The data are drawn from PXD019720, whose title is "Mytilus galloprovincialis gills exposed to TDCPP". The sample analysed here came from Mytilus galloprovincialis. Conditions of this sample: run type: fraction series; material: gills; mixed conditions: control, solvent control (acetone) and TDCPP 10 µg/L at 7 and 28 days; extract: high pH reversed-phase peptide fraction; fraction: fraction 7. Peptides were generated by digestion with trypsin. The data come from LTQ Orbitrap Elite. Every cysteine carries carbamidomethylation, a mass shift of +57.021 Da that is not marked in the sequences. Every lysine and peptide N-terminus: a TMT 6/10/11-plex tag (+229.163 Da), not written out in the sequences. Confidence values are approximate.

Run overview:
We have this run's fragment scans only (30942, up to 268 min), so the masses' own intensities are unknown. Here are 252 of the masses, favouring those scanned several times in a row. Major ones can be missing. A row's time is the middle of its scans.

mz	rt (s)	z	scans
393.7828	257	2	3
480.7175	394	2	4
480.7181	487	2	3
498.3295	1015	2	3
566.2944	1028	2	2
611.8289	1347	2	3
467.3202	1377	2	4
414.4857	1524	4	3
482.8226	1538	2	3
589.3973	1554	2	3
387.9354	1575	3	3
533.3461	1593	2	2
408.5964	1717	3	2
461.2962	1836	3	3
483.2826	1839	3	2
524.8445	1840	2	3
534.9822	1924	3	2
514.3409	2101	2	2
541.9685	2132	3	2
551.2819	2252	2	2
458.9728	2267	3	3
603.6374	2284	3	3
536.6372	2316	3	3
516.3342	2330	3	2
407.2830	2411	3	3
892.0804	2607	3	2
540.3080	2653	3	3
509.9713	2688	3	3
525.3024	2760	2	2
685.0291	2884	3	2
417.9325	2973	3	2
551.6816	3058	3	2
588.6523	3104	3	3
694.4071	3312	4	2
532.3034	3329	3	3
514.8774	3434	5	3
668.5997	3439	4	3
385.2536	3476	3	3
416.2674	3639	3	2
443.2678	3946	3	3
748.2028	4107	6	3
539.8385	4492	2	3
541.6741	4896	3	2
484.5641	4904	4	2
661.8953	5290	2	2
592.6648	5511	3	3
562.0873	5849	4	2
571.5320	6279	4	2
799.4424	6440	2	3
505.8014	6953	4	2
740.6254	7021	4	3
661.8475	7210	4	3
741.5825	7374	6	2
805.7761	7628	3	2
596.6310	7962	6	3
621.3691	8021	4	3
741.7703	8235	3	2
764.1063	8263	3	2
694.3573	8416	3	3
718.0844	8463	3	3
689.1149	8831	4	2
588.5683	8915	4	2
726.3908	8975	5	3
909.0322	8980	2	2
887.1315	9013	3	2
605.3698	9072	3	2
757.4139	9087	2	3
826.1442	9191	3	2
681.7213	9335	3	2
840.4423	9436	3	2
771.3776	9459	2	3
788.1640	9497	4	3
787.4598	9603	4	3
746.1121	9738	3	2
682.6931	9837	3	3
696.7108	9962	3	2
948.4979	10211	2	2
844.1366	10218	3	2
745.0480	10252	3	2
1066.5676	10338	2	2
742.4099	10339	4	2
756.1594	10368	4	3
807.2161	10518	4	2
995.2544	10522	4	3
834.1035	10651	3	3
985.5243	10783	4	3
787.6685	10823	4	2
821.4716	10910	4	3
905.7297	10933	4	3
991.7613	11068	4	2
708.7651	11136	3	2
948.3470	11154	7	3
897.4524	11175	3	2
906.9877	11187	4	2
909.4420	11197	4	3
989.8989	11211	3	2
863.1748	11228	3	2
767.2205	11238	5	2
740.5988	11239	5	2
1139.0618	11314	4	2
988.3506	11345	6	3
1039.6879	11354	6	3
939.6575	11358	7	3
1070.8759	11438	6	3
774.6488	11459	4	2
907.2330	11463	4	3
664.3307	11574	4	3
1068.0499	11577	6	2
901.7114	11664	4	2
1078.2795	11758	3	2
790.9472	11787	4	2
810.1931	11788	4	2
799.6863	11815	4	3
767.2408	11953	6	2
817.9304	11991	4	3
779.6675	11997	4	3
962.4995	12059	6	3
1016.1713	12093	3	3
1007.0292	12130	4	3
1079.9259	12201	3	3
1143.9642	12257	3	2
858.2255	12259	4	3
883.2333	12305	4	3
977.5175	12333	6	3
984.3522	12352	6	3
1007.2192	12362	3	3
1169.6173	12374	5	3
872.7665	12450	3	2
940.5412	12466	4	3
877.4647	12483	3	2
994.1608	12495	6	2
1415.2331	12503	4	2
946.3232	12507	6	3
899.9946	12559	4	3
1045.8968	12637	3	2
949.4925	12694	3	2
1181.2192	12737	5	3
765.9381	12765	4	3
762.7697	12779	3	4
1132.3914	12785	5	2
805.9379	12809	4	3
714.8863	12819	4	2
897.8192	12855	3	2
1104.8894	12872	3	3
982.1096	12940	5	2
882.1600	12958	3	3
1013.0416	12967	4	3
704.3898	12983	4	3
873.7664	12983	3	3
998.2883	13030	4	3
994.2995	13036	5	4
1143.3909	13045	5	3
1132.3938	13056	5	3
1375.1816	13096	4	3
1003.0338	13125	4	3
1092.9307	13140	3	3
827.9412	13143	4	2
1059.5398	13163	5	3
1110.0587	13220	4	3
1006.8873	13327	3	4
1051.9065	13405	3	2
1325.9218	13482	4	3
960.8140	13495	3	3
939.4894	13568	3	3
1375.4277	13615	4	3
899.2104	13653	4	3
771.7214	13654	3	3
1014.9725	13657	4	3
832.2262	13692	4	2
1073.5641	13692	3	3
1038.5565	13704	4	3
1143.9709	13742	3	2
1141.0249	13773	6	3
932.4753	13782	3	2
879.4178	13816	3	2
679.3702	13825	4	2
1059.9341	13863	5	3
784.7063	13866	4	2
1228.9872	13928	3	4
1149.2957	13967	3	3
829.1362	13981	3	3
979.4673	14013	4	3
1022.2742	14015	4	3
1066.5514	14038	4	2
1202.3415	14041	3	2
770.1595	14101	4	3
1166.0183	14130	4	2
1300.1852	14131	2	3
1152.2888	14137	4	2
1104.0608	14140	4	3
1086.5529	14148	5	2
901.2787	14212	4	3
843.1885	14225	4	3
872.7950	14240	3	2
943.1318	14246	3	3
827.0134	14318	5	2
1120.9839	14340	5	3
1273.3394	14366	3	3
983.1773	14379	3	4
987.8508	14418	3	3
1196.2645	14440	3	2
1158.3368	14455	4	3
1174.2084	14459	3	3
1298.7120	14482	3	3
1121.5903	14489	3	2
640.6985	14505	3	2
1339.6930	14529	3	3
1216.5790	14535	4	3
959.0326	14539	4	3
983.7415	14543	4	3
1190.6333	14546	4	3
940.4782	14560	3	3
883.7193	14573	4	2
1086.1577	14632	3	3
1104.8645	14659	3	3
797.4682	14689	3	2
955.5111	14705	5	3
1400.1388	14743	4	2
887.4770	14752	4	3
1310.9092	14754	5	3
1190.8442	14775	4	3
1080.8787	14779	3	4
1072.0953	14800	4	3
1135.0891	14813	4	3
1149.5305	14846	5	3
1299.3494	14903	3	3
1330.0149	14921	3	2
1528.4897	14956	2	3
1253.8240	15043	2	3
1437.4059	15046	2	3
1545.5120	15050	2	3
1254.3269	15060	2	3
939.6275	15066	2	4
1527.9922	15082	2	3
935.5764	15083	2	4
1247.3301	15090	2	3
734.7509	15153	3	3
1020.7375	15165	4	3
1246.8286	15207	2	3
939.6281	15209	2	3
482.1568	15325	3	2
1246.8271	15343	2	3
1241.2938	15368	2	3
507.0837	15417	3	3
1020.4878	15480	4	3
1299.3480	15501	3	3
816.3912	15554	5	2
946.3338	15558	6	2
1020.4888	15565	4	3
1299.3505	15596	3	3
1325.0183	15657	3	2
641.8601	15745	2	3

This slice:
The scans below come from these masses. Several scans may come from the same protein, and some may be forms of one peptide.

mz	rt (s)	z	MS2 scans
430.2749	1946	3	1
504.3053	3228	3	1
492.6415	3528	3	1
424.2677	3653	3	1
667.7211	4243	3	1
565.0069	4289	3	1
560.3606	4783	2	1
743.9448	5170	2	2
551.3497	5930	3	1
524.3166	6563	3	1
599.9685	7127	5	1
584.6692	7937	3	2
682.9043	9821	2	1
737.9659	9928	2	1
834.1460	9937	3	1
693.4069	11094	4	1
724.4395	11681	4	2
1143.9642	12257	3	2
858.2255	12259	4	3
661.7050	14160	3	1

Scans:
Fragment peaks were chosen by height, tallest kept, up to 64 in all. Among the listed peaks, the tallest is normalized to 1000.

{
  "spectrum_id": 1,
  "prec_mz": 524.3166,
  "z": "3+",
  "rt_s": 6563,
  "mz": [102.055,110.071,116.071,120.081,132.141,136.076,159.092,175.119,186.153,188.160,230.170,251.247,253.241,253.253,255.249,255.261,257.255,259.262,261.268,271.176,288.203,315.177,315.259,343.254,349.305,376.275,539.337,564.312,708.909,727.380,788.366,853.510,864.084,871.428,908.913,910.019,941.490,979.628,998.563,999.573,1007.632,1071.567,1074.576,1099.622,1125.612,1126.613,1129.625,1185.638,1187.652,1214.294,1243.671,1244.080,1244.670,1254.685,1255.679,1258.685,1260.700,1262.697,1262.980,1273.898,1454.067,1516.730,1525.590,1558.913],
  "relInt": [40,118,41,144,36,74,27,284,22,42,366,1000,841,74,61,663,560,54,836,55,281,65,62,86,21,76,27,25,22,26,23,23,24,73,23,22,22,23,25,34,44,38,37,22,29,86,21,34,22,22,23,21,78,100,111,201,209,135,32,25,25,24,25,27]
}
Top candidate: IKGSYFEIR
Match probability: 90%
Protein: EF-hand domain-containing protein (MGAL_10B044847, A0A8B6BEK1)
Annotation: 102.06 (imm(E)), 120.08 (imm(F)), 136.08 (imm(Y)), 175.12 (y1), 230.17 (cleaved tag), 271.18 (y2-17), 288.20 (y2), 315.26 (a1), 343.25 (b1), 564.31 (y4), 727.38 (y5), 871.43 (y7), 979.63 (a5), 1007.63 (b5)

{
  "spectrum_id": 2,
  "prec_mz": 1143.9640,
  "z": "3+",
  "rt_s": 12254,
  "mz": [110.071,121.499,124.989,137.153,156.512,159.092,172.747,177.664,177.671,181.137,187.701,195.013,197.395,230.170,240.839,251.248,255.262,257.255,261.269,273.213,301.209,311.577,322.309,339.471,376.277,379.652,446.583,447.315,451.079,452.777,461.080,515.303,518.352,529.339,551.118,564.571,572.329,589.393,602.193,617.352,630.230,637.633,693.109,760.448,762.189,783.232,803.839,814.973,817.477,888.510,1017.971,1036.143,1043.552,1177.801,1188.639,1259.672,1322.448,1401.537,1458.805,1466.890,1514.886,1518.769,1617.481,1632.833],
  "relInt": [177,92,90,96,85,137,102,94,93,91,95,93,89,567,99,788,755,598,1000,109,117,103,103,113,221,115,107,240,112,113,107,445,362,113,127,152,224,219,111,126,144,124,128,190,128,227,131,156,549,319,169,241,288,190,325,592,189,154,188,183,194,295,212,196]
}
Top candidate: AVDGIVGSDKIDAVLCVAGGWAGGNAAAK
Match probability: 99%
Protein: Dihydropteridine reductase (MGAL_10B048797, A0A8B6E8V1)
Annotation: 159.09 (imm(W)), 230.17 (cleaved tag), 273.21 (a1), 301.21 (b1), 376.28 (y1), 447.32 (y2), 515.30 (b3), 518.35 (y3), 572.33 (b4), 589.39 (y4), 617.35 (internal GSDK), 760.45 (y6), 814.97 (b12^2), 817.48 (y7), 888.51 (y8), 1043.55 (b9), 1188.64 (y11), 1259.67 (y12), 1518.77 (y14)

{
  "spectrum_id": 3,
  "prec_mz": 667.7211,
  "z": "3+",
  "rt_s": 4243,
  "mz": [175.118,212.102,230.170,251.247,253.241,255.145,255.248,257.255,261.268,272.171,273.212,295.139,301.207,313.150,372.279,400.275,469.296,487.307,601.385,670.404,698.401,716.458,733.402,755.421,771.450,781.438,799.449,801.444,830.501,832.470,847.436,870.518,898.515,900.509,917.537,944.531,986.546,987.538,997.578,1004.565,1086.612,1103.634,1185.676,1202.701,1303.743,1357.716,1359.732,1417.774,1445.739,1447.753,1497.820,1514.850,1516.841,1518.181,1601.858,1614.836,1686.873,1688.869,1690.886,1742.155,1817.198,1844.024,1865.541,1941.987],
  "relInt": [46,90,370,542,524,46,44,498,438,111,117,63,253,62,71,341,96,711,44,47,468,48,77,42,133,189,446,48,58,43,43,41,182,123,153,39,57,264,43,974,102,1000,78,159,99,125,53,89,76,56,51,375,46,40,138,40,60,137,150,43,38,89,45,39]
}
Top candidate: AVSPNTVVSSNSKPR
Match probability: 99%
Protein: LIM domain-binding protein 3 (MGAL_10B062920, A0A8B6DNG4)
Annotation: 175.12 (y1), 212.10 (internal PN), 230.17 (cleaved tag), 255.15 (y2-17), 272.17 (y2), 273.21 (a1), 295.14 (internal PNT-18), 301.21 (b1), 313.15 (internal PNT), 372.28 (a2), 400.28 (b2), 469.30 (b3-18), 487.31 (b3), 670.40 (a5), 698.40 (b5), 716.46 (y4), 771.45 (a6), 781.44 (b6-18), 799.45 (b6), 801.44 (y13^2), 830.50 (y5), 870.52 (a7), 898.52 (b7), 900.51 (y6-17), 917.54 (y6), 986.55 (y7-18), 987.54 (y7-17), 997.58 (b8), 1004.57 (y7), 1086.61 (y8-17), 1103.63 (y8), 1185.68 (y9-17), 1202.70 (y9), 1303.74 (y10), 1497.82 (y12-17), 1514.85 (y12)

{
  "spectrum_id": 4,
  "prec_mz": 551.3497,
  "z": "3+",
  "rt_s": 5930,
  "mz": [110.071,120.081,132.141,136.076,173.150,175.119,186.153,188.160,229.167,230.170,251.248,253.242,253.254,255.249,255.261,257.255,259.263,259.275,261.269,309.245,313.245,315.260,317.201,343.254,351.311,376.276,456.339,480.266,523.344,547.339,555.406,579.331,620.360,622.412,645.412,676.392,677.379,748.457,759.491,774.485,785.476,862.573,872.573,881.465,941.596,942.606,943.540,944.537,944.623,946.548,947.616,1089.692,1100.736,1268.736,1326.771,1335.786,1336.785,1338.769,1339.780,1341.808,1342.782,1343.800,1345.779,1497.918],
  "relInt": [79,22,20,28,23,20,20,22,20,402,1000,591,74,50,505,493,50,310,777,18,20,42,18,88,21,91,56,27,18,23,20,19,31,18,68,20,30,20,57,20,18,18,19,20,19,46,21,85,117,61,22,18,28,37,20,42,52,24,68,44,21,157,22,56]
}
Top candidate: YGLNLEKK
Match probability: 90%
Protein: EF-hand domain-containing protein (MGAL_10B044847, A0A8B6BEK1)
Annotation: 136.08 (imm(Y)), 230.17 (cleaved tag), 376.28 (y1), 677.38 (b4), 862.57 (y3), 1089.69 (y5)

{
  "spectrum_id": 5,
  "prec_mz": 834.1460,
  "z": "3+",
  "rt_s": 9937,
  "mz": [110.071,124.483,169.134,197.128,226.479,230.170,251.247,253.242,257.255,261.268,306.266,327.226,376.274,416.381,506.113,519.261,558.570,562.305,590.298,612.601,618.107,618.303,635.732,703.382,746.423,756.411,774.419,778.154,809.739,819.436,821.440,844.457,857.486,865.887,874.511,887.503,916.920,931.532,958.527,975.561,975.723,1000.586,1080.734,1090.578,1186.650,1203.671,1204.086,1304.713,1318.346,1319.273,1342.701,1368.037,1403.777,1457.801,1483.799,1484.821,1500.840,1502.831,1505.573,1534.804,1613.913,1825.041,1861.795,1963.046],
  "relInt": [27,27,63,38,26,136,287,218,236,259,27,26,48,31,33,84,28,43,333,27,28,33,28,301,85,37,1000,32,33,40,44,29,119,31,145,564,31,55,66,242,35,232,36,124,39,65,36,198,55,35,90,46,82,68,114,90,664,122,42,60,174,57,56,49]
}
Top candidate: DSSALAILPVTLDTPMNRK
Match probability: 99%
Protein: Dihydropteridine reductase (MGAL_10B048797, A0A8B6E8V1)
Annotation: 169.13 (internal PV-28), 197.13 (internal PV), 230.17 (cleaved tag), 376.27 (y1), 519.26 (b3), 562.31 (a4), 590.30 (b4), 703.38 (b5), 746.42 (a6), 756.41 (b6-18), 774.42 (b6), 857.49 (y5-17), 874.51 (y5), 887.50 (b7), 958.53 (y6-17), 975.56 (y6), 1000.59 (b8), 1090.58 (y7), 1186.65 (y8-17), 1203.67 (y8), 1304.71 (y9), 1403.78 (y10), 1483.80 (y11-17), 1500.84 (y11), 1613.91 (y12)

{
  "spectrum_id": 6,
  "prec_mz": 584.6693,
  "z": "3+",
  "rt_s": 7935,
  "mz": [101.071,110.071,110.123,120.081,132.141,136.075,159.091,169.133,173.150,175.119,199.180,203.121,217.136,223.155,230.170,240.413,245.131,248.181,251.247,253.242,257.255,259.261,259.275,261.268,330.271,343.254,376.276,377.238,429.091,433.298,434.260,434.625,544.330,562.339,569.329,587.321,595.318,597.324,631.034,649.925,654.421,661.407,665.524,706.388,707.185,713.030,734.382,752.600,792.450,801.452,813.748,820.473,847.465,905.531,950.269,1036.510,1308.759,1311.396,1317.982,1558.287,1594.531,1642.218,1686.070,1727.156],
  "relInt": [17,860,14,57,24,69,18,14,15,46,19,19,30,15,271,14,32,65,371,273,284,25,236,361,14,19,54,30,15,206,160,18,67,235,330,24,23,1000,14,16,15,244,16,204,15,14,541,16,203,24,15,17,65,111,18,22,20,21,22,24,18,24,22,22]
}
Top candidate: FGYHIIMVEGK
Match probability: 99%
Protein: Peptidyl-prolyl cis-trans isomerase (MGAL_10B030179, A0A8B6GFX5)
Annotation: 110.07 (imm(H)), 120.08 (imm(F)), 136.08 (imm(Y)), 217.14 (internal IM-28), 230.17 (cleaved tag), 245.13 (internal IM), 376.28 (y1), 377.24 (b1), 433.30 (y2), 434.26 (b2), 544.33 (y3-18), 562.34 (y3), 569.33 (a3), 597.32 (b3), 661.41 (y4), 706.39 (a4), 734.38 (b4), 792.45 (y5), 847.47 (b5), 905.53 (y6)

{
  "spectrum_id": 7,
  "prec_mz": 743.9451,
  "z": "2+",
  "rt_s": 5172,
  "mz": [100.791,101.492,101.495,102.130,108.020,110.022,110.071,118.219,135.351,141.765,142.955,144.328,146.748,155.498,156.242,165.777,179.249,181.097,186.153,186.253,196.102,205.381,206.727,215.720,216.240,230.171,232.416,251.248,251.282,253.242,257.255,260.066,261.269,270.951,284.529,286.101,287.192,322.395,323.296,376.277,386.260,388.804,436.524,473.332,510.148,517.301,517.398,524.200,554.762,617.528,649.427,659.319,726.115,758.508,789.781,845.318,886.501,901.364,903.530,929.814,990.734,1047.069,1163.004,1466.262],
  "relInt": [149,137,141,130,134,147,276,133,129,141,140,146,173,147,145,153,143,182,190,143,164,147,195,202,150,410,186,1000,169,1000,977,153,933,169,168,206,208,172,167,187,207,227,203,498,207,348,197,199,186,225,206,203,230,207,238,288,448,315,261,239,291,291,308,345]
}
Top candidate: GVMLQQQPK
Match probability: 90%
Protein: BAT2 N-terminal domain-containing protein (MGAL_10B025480, A0A8B6FTL8)
Annotation: 230.17 (cleaved tag), 287.19 (b1), 376.28 (y1), 386.26 (b2), 473.33 (y2), 517.30 (b3), 886.50 (b6)

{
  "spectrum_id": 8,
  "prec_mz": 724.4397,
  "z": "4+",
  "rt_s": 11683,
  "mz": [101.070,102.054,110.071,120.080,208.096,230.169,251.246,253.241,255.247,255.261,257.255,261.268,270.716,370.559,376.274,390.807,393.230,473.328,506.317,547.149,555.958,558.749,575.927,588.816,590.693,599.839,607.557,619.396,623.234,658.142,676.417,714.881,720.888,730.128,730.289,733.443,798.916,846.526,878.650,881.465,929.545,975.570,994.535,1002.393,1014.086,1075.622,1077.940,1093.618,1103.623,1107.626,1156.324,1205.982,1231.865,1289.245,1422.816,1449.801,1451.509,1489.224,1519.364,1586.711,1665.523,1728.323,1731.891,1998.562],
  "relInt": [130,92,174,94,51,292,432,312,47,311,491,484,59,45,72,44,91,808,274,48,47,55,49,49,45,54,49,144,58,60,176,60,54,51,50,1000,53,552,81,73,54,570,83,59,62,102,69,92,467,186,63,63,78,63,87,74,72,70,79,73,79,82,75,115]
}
Top candidate: YLLGGLEQLVGVHKDDLLPK
Match probability: 99%
Protein: Eukaryotic translation initiation factor 5 (MGAL_10B091495, A0A8B6DGB3)
Annotation: 101.07 (imm(Q)), 102.05 (imm(E)), 110.07 (imm(H)), 230.17 (cleaved tag), 376.27 (y1), 393.23 (b1), 473.33 (y2), 506.32 (b2), 619.40 (b3), 676.42 (b4), 733.44 (b5), 846.53 (b6), 929.55 (y6), 975.57 (b7), 1103.62 (b8)

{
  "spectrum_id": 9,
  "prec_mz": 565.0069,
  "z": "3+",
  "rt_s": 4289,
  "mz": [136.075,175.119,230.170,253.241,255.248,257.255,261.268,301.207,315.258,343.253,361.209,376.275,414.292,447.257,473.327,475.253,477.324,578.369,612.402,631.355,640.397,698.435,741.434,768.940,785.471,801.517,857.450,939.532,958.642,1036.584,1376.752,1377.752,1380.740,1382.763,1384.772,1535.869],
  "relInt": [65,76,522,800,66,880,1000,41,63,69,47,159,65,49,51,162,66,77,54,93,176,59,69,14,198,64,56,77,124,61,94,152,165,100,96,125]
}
Top candidate: ALSRPPTYTTK
Match probability: 99%
Protein: Eukaryotic translation initiation factor 5 (MGAL_10B091495, A0A8B6DGB3)
Annotation: 136.08 (imm(Y)), 230.17 (cleaved tag), 301.21 (b1), 376.28 (y1), 414.29 (b2), 473.33 (a3), 477.32 (y2), 578.37 (y3), 631.36 (y9-18^2), 640.40 (b4-17), 741.43 (y4), 939.53 (y6), 1036.58 (y7)

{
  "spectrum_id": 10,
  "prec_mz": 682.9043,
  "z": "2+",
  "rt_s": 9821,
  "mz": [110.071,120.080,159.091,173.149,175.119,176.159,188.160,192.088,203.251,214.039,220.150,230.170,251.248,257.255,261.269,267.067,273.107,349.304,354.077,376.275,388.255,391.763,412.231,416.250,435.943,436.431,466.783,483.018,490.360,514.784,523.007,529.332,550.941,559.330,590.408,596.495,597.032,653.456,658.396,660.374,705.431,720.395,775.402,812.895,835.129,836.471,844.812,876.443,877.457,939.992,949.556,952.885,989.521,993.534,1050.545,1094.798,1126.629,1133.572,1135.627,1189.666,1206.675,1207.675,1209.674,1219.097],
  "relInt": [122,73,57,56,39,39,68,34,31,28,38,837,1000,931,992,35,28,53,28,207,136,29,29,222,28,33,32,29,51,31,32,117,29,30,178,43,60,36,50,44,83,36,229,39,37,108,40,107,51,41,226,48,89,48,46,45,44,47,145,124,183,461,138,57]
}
Top candidate: WLMDTLK
Match probability: 99%
Protein: Stalled ribosome sensor GCN1-like HEAT repeats region domain-containing protein (MGAL_10B057936, A0A8B6CHQ8)
Annotation: 159.09 (imm(W)), 230.17 (cleaved tag), 376.28 (y1), 388.26 (a1), 416.25 (b1), 529.33 (b2), 590.41 (y3), 660.37 (b3), 705.43 (y4), 775.40 (b4), 836.47 (y5), 876.44 (b5), 949.56 (y6), 989.52 (b6)

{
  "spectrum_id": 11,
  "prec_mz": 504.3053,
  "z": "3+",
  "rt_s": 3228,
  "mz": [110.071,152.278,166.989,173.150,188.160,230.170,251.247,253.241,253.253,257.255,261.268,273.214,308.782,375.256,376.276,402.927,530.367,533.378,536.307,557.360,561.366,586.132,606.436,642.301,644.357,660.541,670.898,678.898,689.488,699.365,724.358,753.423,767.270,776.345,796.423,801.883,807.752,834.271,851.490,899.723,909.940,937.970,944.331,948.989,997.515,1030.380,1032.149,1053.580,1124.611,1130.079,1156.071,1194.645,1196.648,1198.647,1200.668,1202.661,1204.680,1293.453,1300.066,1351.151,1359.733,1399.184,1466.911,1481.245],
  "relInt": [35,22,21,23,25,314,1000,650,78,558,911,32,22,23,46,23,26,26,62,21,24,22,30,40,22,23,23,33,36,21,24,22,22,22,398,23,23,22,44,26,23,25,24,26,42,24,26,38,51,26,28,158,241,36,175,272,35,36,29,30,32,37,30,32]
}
Top candidate: AGKPYCK
Match probability: 90%
Protein: LIM domain-binding protein 3 (MGAL_10B062920, A0A8B6DNG4)
Annotation: 230.17 (cleaved tag), 273.21 (a1), 376.28 (y1), 536.31 (y2), 699.37 (y3), 796.42 (y4)

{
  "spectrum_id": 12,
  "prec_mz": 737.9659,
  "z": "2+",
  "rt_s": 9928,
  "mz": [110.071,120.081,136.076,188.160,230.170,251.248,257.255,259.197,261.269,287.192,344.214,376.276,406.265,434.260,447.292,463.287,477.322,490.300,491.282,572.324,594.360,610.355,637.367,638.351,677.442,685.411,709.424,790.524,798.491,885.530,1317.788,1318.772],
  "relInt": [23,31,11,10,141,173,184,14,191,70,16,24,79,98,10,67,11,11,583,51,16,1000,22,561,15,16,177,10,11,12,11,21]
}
Top candidate: NLDLLSLTK
Match probability: 90%
Protein: Very long-chain fatty acid transport protein (MGAL_10B004776, A0A8B6EA75)
Annotation: 230.17 (cleaved tag), 344.21 (b1), 376.28 (y1), 477.32 (y2), 572.32 (b3), 677.44 (y4), 685.41 (b4), 790.52 (y5), 798.49 (b5), 885.53 (b6)

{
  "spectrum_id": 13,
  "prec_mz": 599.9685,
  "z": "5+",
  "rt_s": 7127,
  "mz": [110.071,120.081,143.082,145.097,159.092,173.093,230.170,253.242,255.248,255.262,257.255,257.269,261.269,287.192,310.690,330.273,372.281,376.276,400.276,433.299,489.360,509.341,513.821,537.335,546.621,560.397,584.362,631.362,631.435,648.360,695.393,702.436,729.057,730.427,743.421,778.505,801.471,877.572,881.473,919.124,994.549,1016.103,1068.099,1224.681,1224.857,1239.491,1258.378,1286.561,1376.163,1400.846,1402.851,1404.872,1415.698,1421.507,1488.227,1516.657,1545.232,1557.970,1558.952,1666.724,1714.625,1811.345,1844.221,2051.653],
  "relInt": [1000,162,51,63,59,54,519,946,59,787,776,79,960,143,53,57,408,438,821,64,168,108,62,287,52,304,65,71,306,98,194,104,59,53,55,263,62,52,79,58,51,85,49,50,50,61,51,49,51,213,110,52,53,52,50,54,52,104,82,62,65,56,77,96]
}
Top candidate: GIHTAVDASKPPKEVFAAIK
Match probability: 99%
Protein: Adenylate kinase (MGAL_10B014075, A0A8B6GKD6)
Annotation: 110.07 (imm(H)), 120.08 (imm(F)), 230.17 (cleaved tag), 287.19 (b1), 310.69 (b4-18^2), 372.28 (a2), 376.28 (y1), 400.28 (b2), 489.36 (y2), 509.34 (a3), 537.34 (b3), 560.40 (y3), 584.36 (internal PKE), 631.36 (internal DASK), 631.44 (y4), 778.51 (y5), 877.57 (y6), 994.55 (b8), 1557.97 (y10)

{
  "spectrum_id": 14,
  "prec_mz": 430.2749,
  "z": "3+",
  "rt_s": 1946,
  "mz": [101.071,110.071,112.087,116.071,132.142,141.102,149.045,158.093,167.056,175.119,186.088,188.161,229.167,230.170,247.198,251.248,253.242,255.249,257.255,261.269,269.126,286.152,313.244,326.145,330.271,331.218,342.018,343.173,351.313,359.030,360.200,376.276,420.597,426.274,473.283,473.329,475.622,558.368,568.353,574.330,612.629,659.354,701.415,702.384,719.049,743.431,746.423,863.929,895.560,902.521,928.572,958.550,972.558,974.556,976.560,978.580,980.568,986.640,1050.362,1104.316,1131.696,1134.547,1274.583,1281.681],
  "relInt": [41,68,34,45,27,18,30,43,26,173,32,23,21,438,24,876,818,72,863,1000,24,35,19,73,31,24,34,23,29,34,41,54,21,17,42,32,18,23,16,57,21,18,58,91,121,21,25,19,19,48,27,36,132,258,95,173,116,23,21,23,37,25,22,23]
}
Top candidate: KQTIGQR
Match probability: 90%
Protein: Eukaryotic translation initiation factor 5 (MGAL_10B091495, A0A8B6DGB3)
Annotation: 101.07 (imm(Q)), 112.09 (imm(R-17)), 158.09 (y1-17), 175.12 (y1), 230.17 (cleaved tag), 286.15 (y2-17), 343.17 (y3-17), 360.20 (y3), 473.28 (y4), 574.33 (y5), 702.38 (y6), 986.64 (b5)

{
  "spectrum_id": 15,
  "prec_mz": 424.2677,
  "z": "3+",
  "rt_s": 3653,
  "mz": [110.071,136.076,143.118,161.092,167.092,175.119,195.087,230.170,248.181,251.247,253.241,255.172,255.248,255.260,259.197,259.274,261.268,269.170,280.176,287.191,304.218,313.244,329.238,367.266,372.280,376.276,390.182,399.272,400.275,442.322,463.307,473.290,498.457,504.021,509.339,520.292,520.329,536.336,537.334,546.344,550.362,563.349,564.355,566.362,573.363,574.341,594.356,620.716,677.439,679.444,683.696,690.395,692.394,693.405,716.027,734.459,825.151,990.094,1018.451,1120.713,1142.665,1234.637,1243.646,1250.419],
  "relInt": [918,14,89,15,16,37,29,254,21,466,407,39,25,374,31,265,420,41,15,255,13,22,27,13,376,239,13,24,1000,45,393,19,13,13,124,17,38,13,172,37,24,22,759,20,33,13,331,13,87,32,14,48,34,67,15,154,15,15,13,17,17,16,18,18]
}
Top candidate: GLHGITSK
Match probability: 99%
Protein: EF-hand domain-containing protein (MGAL_10B044847, A0A8B6BEK1)
Annotation: 110.07 (imm(H)), 167.09 (internal HG-28), 195.09 (internal HG), 230.17 (cleaved tag), 259.20 (a1), 269.17 (b3^2), 287.19 (b1), 372.28 (a2), 376.28 (y1), 400.28 (b2), 463.31 (y2), 509.34 (a3), 537.33 (b3), 546.34 (y3-18), 564.36 (y3), 566.36 (a4), 594.36 (b4), 677.44 (y4), 734.46 (y5)

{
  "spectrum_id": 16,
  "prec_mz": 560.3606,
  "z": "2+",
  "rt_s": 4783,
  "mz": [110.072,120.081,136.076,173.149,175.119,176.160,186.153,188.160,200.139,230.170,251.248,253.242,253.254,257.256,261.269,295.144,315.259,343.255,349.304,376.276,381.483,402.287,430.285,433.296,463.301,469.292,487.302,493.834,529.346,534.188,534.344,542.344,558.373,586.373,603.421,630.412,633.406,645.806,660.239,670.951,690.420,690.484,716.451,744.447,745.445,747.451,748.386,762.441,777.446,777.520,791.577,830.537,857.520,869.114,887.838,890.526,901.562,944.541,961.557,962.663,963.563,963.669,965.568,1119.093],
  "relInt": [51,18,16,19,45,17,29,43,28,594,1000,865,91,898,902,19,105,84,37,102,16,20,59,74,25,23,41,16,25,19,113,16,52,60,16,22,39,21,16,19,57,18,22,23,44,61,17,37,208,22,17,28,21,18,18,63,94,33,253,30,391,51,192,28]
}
Top candidate: ISGVTGK
Match probability: 90%
Protein: Stalled ribosome sensor GCN1-like HEAT repeats region domain-containing protein (MGAL_10B057936, A0A8B6CHQ8)
Annotation: 230.17 (cleaved tag), 315.26 (a1), 343.26 (b1), 376.28 (y1), 402.29 (a2), 430.29 (b2), 433.30 (y2), 469.29 (b3-18), 487.30 (b3), 534.34 (y3), 586.37 (b4), 633.41 (y4), 716.45 (a6), 744.45 (b6)

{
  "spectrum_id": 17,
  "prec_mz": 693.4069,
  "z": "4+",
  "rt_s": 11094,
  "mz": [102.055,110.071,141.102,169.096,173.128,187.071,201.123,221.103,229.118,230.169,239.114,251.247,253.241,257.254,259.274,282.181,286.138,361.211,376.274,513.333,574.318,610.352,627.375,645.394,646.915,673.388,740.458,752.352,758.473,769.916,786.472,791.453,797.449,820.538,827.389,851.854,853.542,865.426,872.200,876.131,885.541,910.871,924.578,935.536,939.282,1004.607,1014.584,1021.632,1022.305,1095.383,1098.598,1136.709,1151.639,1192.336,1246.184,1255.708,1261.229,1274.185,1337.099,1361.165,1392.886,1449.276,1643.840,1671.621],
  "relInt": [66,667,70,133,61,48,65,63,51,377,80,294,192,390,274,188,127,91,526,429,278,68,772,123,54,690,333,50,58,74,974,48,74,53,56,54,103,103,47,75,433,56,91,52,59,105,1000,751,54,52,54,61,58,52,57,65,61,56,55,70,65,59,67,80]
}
Top candidate: MVGGVLVEHTVEGVLPALINHK
Match probability: 99%
Protein: Prefoldin subunit 2 (MGAL_10B003478, A0A8B6BNH3)
Annotation: 102.06 (imm(E)), 110.07 (imm(H)), 141.10 (internal PA-28), 169.10 (internal PA), 173.13 (internal TV-28), 187.07 (internal EG), 201.12 (internal TV), 221.10 (internal HT-18), 229.12 (internal VE), 230.17 (cleaved tag), 239.11 (internal HT), 282.18 (internal LPA), 286.14 (internal VEG), 361.21 (b1), 376.27 (y1), 513.33 (y2), 574.32 (b4), 610.35 (y3-17), 627.38 (y3), 645.39 (a5), 673.39 (b5), 740.46 (y4), 758.47 (a6), 786.47 (b6), 853.54 (y5), 885.54 (b7), 924.58 (y6), 1004.61 (y7-17), 1014.58 (b8), 1021.63 (y7), 1151.64 (b9)

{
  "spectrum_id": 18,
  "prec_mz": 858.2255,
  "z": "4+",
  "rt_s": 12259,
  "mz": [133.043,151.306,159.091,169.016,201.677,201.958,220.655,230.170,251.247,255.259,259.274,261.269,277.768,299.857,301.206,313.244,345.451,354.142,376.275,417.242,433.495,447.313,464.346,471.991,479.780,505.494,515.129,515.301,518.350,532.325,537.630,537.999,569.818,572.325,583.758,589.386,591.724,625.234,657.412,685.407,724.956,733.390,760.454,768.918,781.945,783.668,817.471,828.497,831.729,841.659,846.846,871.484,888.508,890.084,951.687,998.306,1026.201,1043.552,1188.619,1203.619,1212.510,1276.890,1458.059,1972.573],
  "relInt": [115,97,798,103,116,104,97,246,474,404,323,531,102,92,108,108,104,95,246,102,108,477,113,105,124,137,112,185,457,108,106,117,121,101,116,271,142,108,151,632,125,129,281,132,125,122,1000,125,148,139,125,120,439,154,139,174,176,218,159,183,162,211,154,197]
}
The same neutral mass as scan 2, in a different charge state and at about the same time. Shared peaks include scan 2's y1, y2, y3, y4, y6, y7, y8 and y11.
Top candidate: AVDGIVGSDKIDAVLCVAGGWAGGNAAAK
Match probability: 90%
Protein: Dihydropteridine reductase (MGAL_10B048797, A0A8B6E8V1)
Annotation: 133.04 (imm(C(cam))), 159.09 (imm(W)), 230.17 (cleaved tag), 301.21 (b1), 376.28 (y1), 447.31 (y2), 515.30 (b3), 518.35 (y3), 572.33 (b4), 589.39 (y4), 657.41 (a5), 685.41 (b5), 760.45 (y6), 817.47 (y7), 871.48 (y8-17), 888.51 (y8), 1043.55 (b9), 1188.62 (y11)

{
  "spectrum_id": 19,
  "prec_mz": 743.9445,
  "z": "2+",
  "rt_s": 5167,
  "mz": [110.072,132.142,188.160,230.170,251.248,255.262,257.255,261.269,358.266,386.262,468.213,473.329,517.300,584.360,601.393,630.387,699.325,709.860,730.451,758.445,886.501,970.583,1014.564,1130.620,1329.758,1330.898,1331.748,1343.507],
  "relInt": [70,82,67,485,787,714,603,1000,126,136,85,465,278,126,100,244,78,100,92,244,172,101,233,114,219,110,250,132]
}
The same precursor as scan 7 and at about the same time. Shared peaks include that scan's b2, b3, b6 and y2.
Top candidate: GVMLQQQPK
Match probability: 99%
Protein: BAT2 N-terminal domain-containing protein (MGAL_10B025480, A0A8B6FTL8)
Annotation: 230.17 (cleaved tag), 358.27 (a2), 386.26 (b2), 473.33 (y2), 517.30 (b3), 584.36 (y3-17), 601.39 (y3), 630.39 (b4), 730.45 (a5), 758.45 (b5), 886.50 (b6), 970.58 (y6), 1014.56 (b7)

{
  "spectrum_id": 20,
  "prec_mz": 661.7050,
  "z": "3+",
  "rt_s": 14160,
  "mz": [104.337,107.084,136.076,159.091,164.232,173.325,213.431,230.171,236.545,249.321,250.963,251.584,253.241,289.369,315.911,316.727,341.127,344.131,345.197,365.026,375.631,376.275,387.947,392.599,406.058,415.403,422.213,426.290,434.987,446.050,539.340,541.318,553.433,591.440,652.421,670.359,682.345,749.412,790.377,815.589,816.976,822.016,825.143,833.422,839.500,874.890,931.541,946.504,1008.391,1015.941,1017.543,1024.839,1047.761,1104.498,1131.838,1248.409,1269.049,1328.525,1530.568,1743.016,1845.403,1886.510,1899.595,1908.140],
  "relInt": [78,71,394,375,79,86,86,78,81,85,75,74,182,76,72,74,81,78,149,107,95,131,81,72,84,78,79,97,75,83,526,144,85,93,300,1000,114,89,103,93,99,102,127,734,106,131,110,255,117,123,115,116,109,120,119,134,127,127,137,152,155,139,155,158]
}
Top candidate: DPVEYIAQWLYK
Match probability: 99%
Protein: DPY30 domain-containing protein (MGAL_10B061985, A0A8B6HE47)
Annotation: 136.08 (imm(Y)), 159.09 (imm(W)), 230.17 (cleaved tag), 345.20 (b1), 376.28 (y1), 539.34 (y2), 541.32 (b3), 652.42 (y3), 670.36 (b4), 833.42 (b5), 946.50 (b6), 1017.54 (b7)

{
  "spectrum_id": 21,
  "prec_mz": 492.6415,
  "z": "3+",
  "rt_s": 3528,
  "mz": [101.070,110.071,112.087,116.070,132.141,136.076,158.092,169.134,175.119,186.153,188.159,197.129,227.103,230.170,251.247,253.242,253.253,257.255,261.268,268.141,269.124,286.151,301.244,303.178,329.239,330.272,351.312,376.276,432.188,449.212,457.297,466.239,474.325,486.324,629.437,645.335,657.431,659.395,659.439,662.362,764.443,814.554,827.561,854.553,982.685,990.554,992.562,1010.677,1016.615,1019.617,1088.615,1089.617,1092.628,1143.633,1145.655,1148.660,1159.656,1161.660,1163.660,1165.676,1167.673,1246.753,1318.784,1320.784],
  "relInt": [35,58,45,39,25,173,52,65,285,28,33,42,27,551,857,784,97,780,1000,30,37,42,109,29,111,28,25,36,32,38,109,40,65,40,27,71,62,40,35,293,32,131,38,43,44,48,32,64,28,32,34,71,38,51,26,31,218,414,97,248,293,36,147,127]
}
Top candidate: VQKPVYQR
Match probability: 99%
Protein: Eukaryotic translation initiation factor 3 subunit D (MGAL_10B036759, A0A8B6EC57)
Annotation: 101.07 (imm(Q)), 112.09 (imm(R-17)), 136.08 (imm(Y)), 158.09 (y1-17), 175.12 (y1), 230.17 (cleaved tag), 286.15 (y2-17), 301.24 (a1), 303.18 (y2), 329.24 (b1), 449.21 (y3-17), 457.30 (b2), 466.24 (y3), 645.34 (y5-17), 662.36 (y5), 814.55 (b3), 982.69 (a5), 1010.68 (b5), 1019.62 (y6)

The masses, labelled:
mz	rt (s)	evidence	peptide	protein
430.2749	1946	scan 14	KQTIGQR	Eukaryotic translation initiation factor 5 (A0A8B6DGB3)
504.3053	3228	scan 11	AGKPYCK	LIM domain-binding protein 3 (A0A8B6DNG4)
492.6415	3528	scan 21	VQKPVYQR	Eukaryotic translation initiation factor 3 subunit D (A0A8B6EC57)
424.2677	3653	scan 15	GLHGITSK	EF-hand domain-containing protein (A0A8B6BEK1)
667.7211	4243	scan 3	AVSPNTVVSSNSKPR	LIM domain-binding protein 3 (A0A8B6DNG4)
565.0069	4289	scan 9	ALSRPPTYTTK	Eukaryotic translation initiation factor 5 (A0A8B6DGB3)
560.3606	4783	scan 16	ISGVTGK	Stalled ribosome sensor GCN1-like HEAT repeats region domain-containing protein (A0A8B6CHQ8)
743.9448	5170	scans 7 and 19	GVMLQQQPK	BAT2 N-terminal domain-containing protein (A0A8B6FTL8)
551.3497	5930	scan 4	YGLNLEKK	EF-hand domain-containing protein (A0A8B6BEK1)
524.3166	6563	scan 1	IKGSYFEIR	EF-hand domain-containing protein (A0A8B6BEK1)
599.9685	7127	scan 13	GIHTAVDASKPPKEVFAAIK	Adenylate kinase (A0A8B6GKD6)
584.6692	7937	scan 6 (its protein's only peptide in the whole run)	FGYHIIMVEGK	Peptidyl-prolyl cis-trans isomerase (A0A8B6GFX5) (rests on one peptide)
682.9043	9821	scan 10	WLMDTLK	Stalled ribosome sensor GCN1-like HEAT repeats region domain-containing protein (A0A8B6CHQ8)
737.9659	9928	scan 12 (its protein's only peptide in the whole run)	NLDLLSLTK	Very long-chain fatty acid transport protein (A0A8B6EA75) (rests on one peptide)
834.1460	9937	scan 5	DSSALAILPVTLDTPMNRK	Dihydropteridine reductase (A0A8B6E8V1)
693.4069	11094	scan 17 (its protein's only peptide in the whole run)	MVGGVLVEHTVEGVLPALINHK	Prefoldin subunit 2 (A0A8B6BNH3) (rests on one peptide)
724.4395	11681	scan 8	YLLGGLEQLVGVHKDDLLPK	Eukaryotic translation initiation factor 5 (A0A8B6DGB3)
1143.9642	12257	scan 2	AVDGIVGSDKIDAVLCVAGGWAGGNAAAK	Dihydropteridine reductase (A0A8B6E8V1)
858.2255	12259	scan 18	AVDGIVGSDKIDAVLCVAGGWAGGNAAAK	Dihydropteridine reductase (A0A8B6E8V1)
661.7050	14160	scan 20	DPVEYIAQWLYK	DPY30 domain-containing protein (A0A8B6HE47)

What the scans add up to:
- Scans 1, 4 and 15: 3 peptides of EF-hand domain-containing protein (MGAL_10B044847, A0A8B6BEK1). These scans cover residues 155-163, 424-431 and 857-864 of its 948 residues.
- Scans 2, 5 and 18: 2 peptides of Dihydropteridine reductase (MGAL_10B048797, A0A8B6E8V1). These scans cover residues 64-92 and 168-186 of its 237 residues.
- Scans 3 and 11: 2 peptides of LIM domain-binding protein 3 (MGAL_10B062920, A0A8B6DNG4). These scans cover residues 105-119 and 473-479 of its 483 residues.
- Scans 8, 9 and 14: 3 peptides of Eukaryotic translation initiation factor 5 (MGAL_10B091495, A0A8B6DGB3). These scans cover residues 46-56, 116-122 and 325-344 of its 445 residues.
- Scans 10 and 16: 2 peptides of Stalled ribosome sensor GCN1-like HEAT repeats region domain-containing protein (MGAL_10B057936, A0A8B6CHQ8). These scans cover residues 78-84 and 225-231 of its 1046 residues.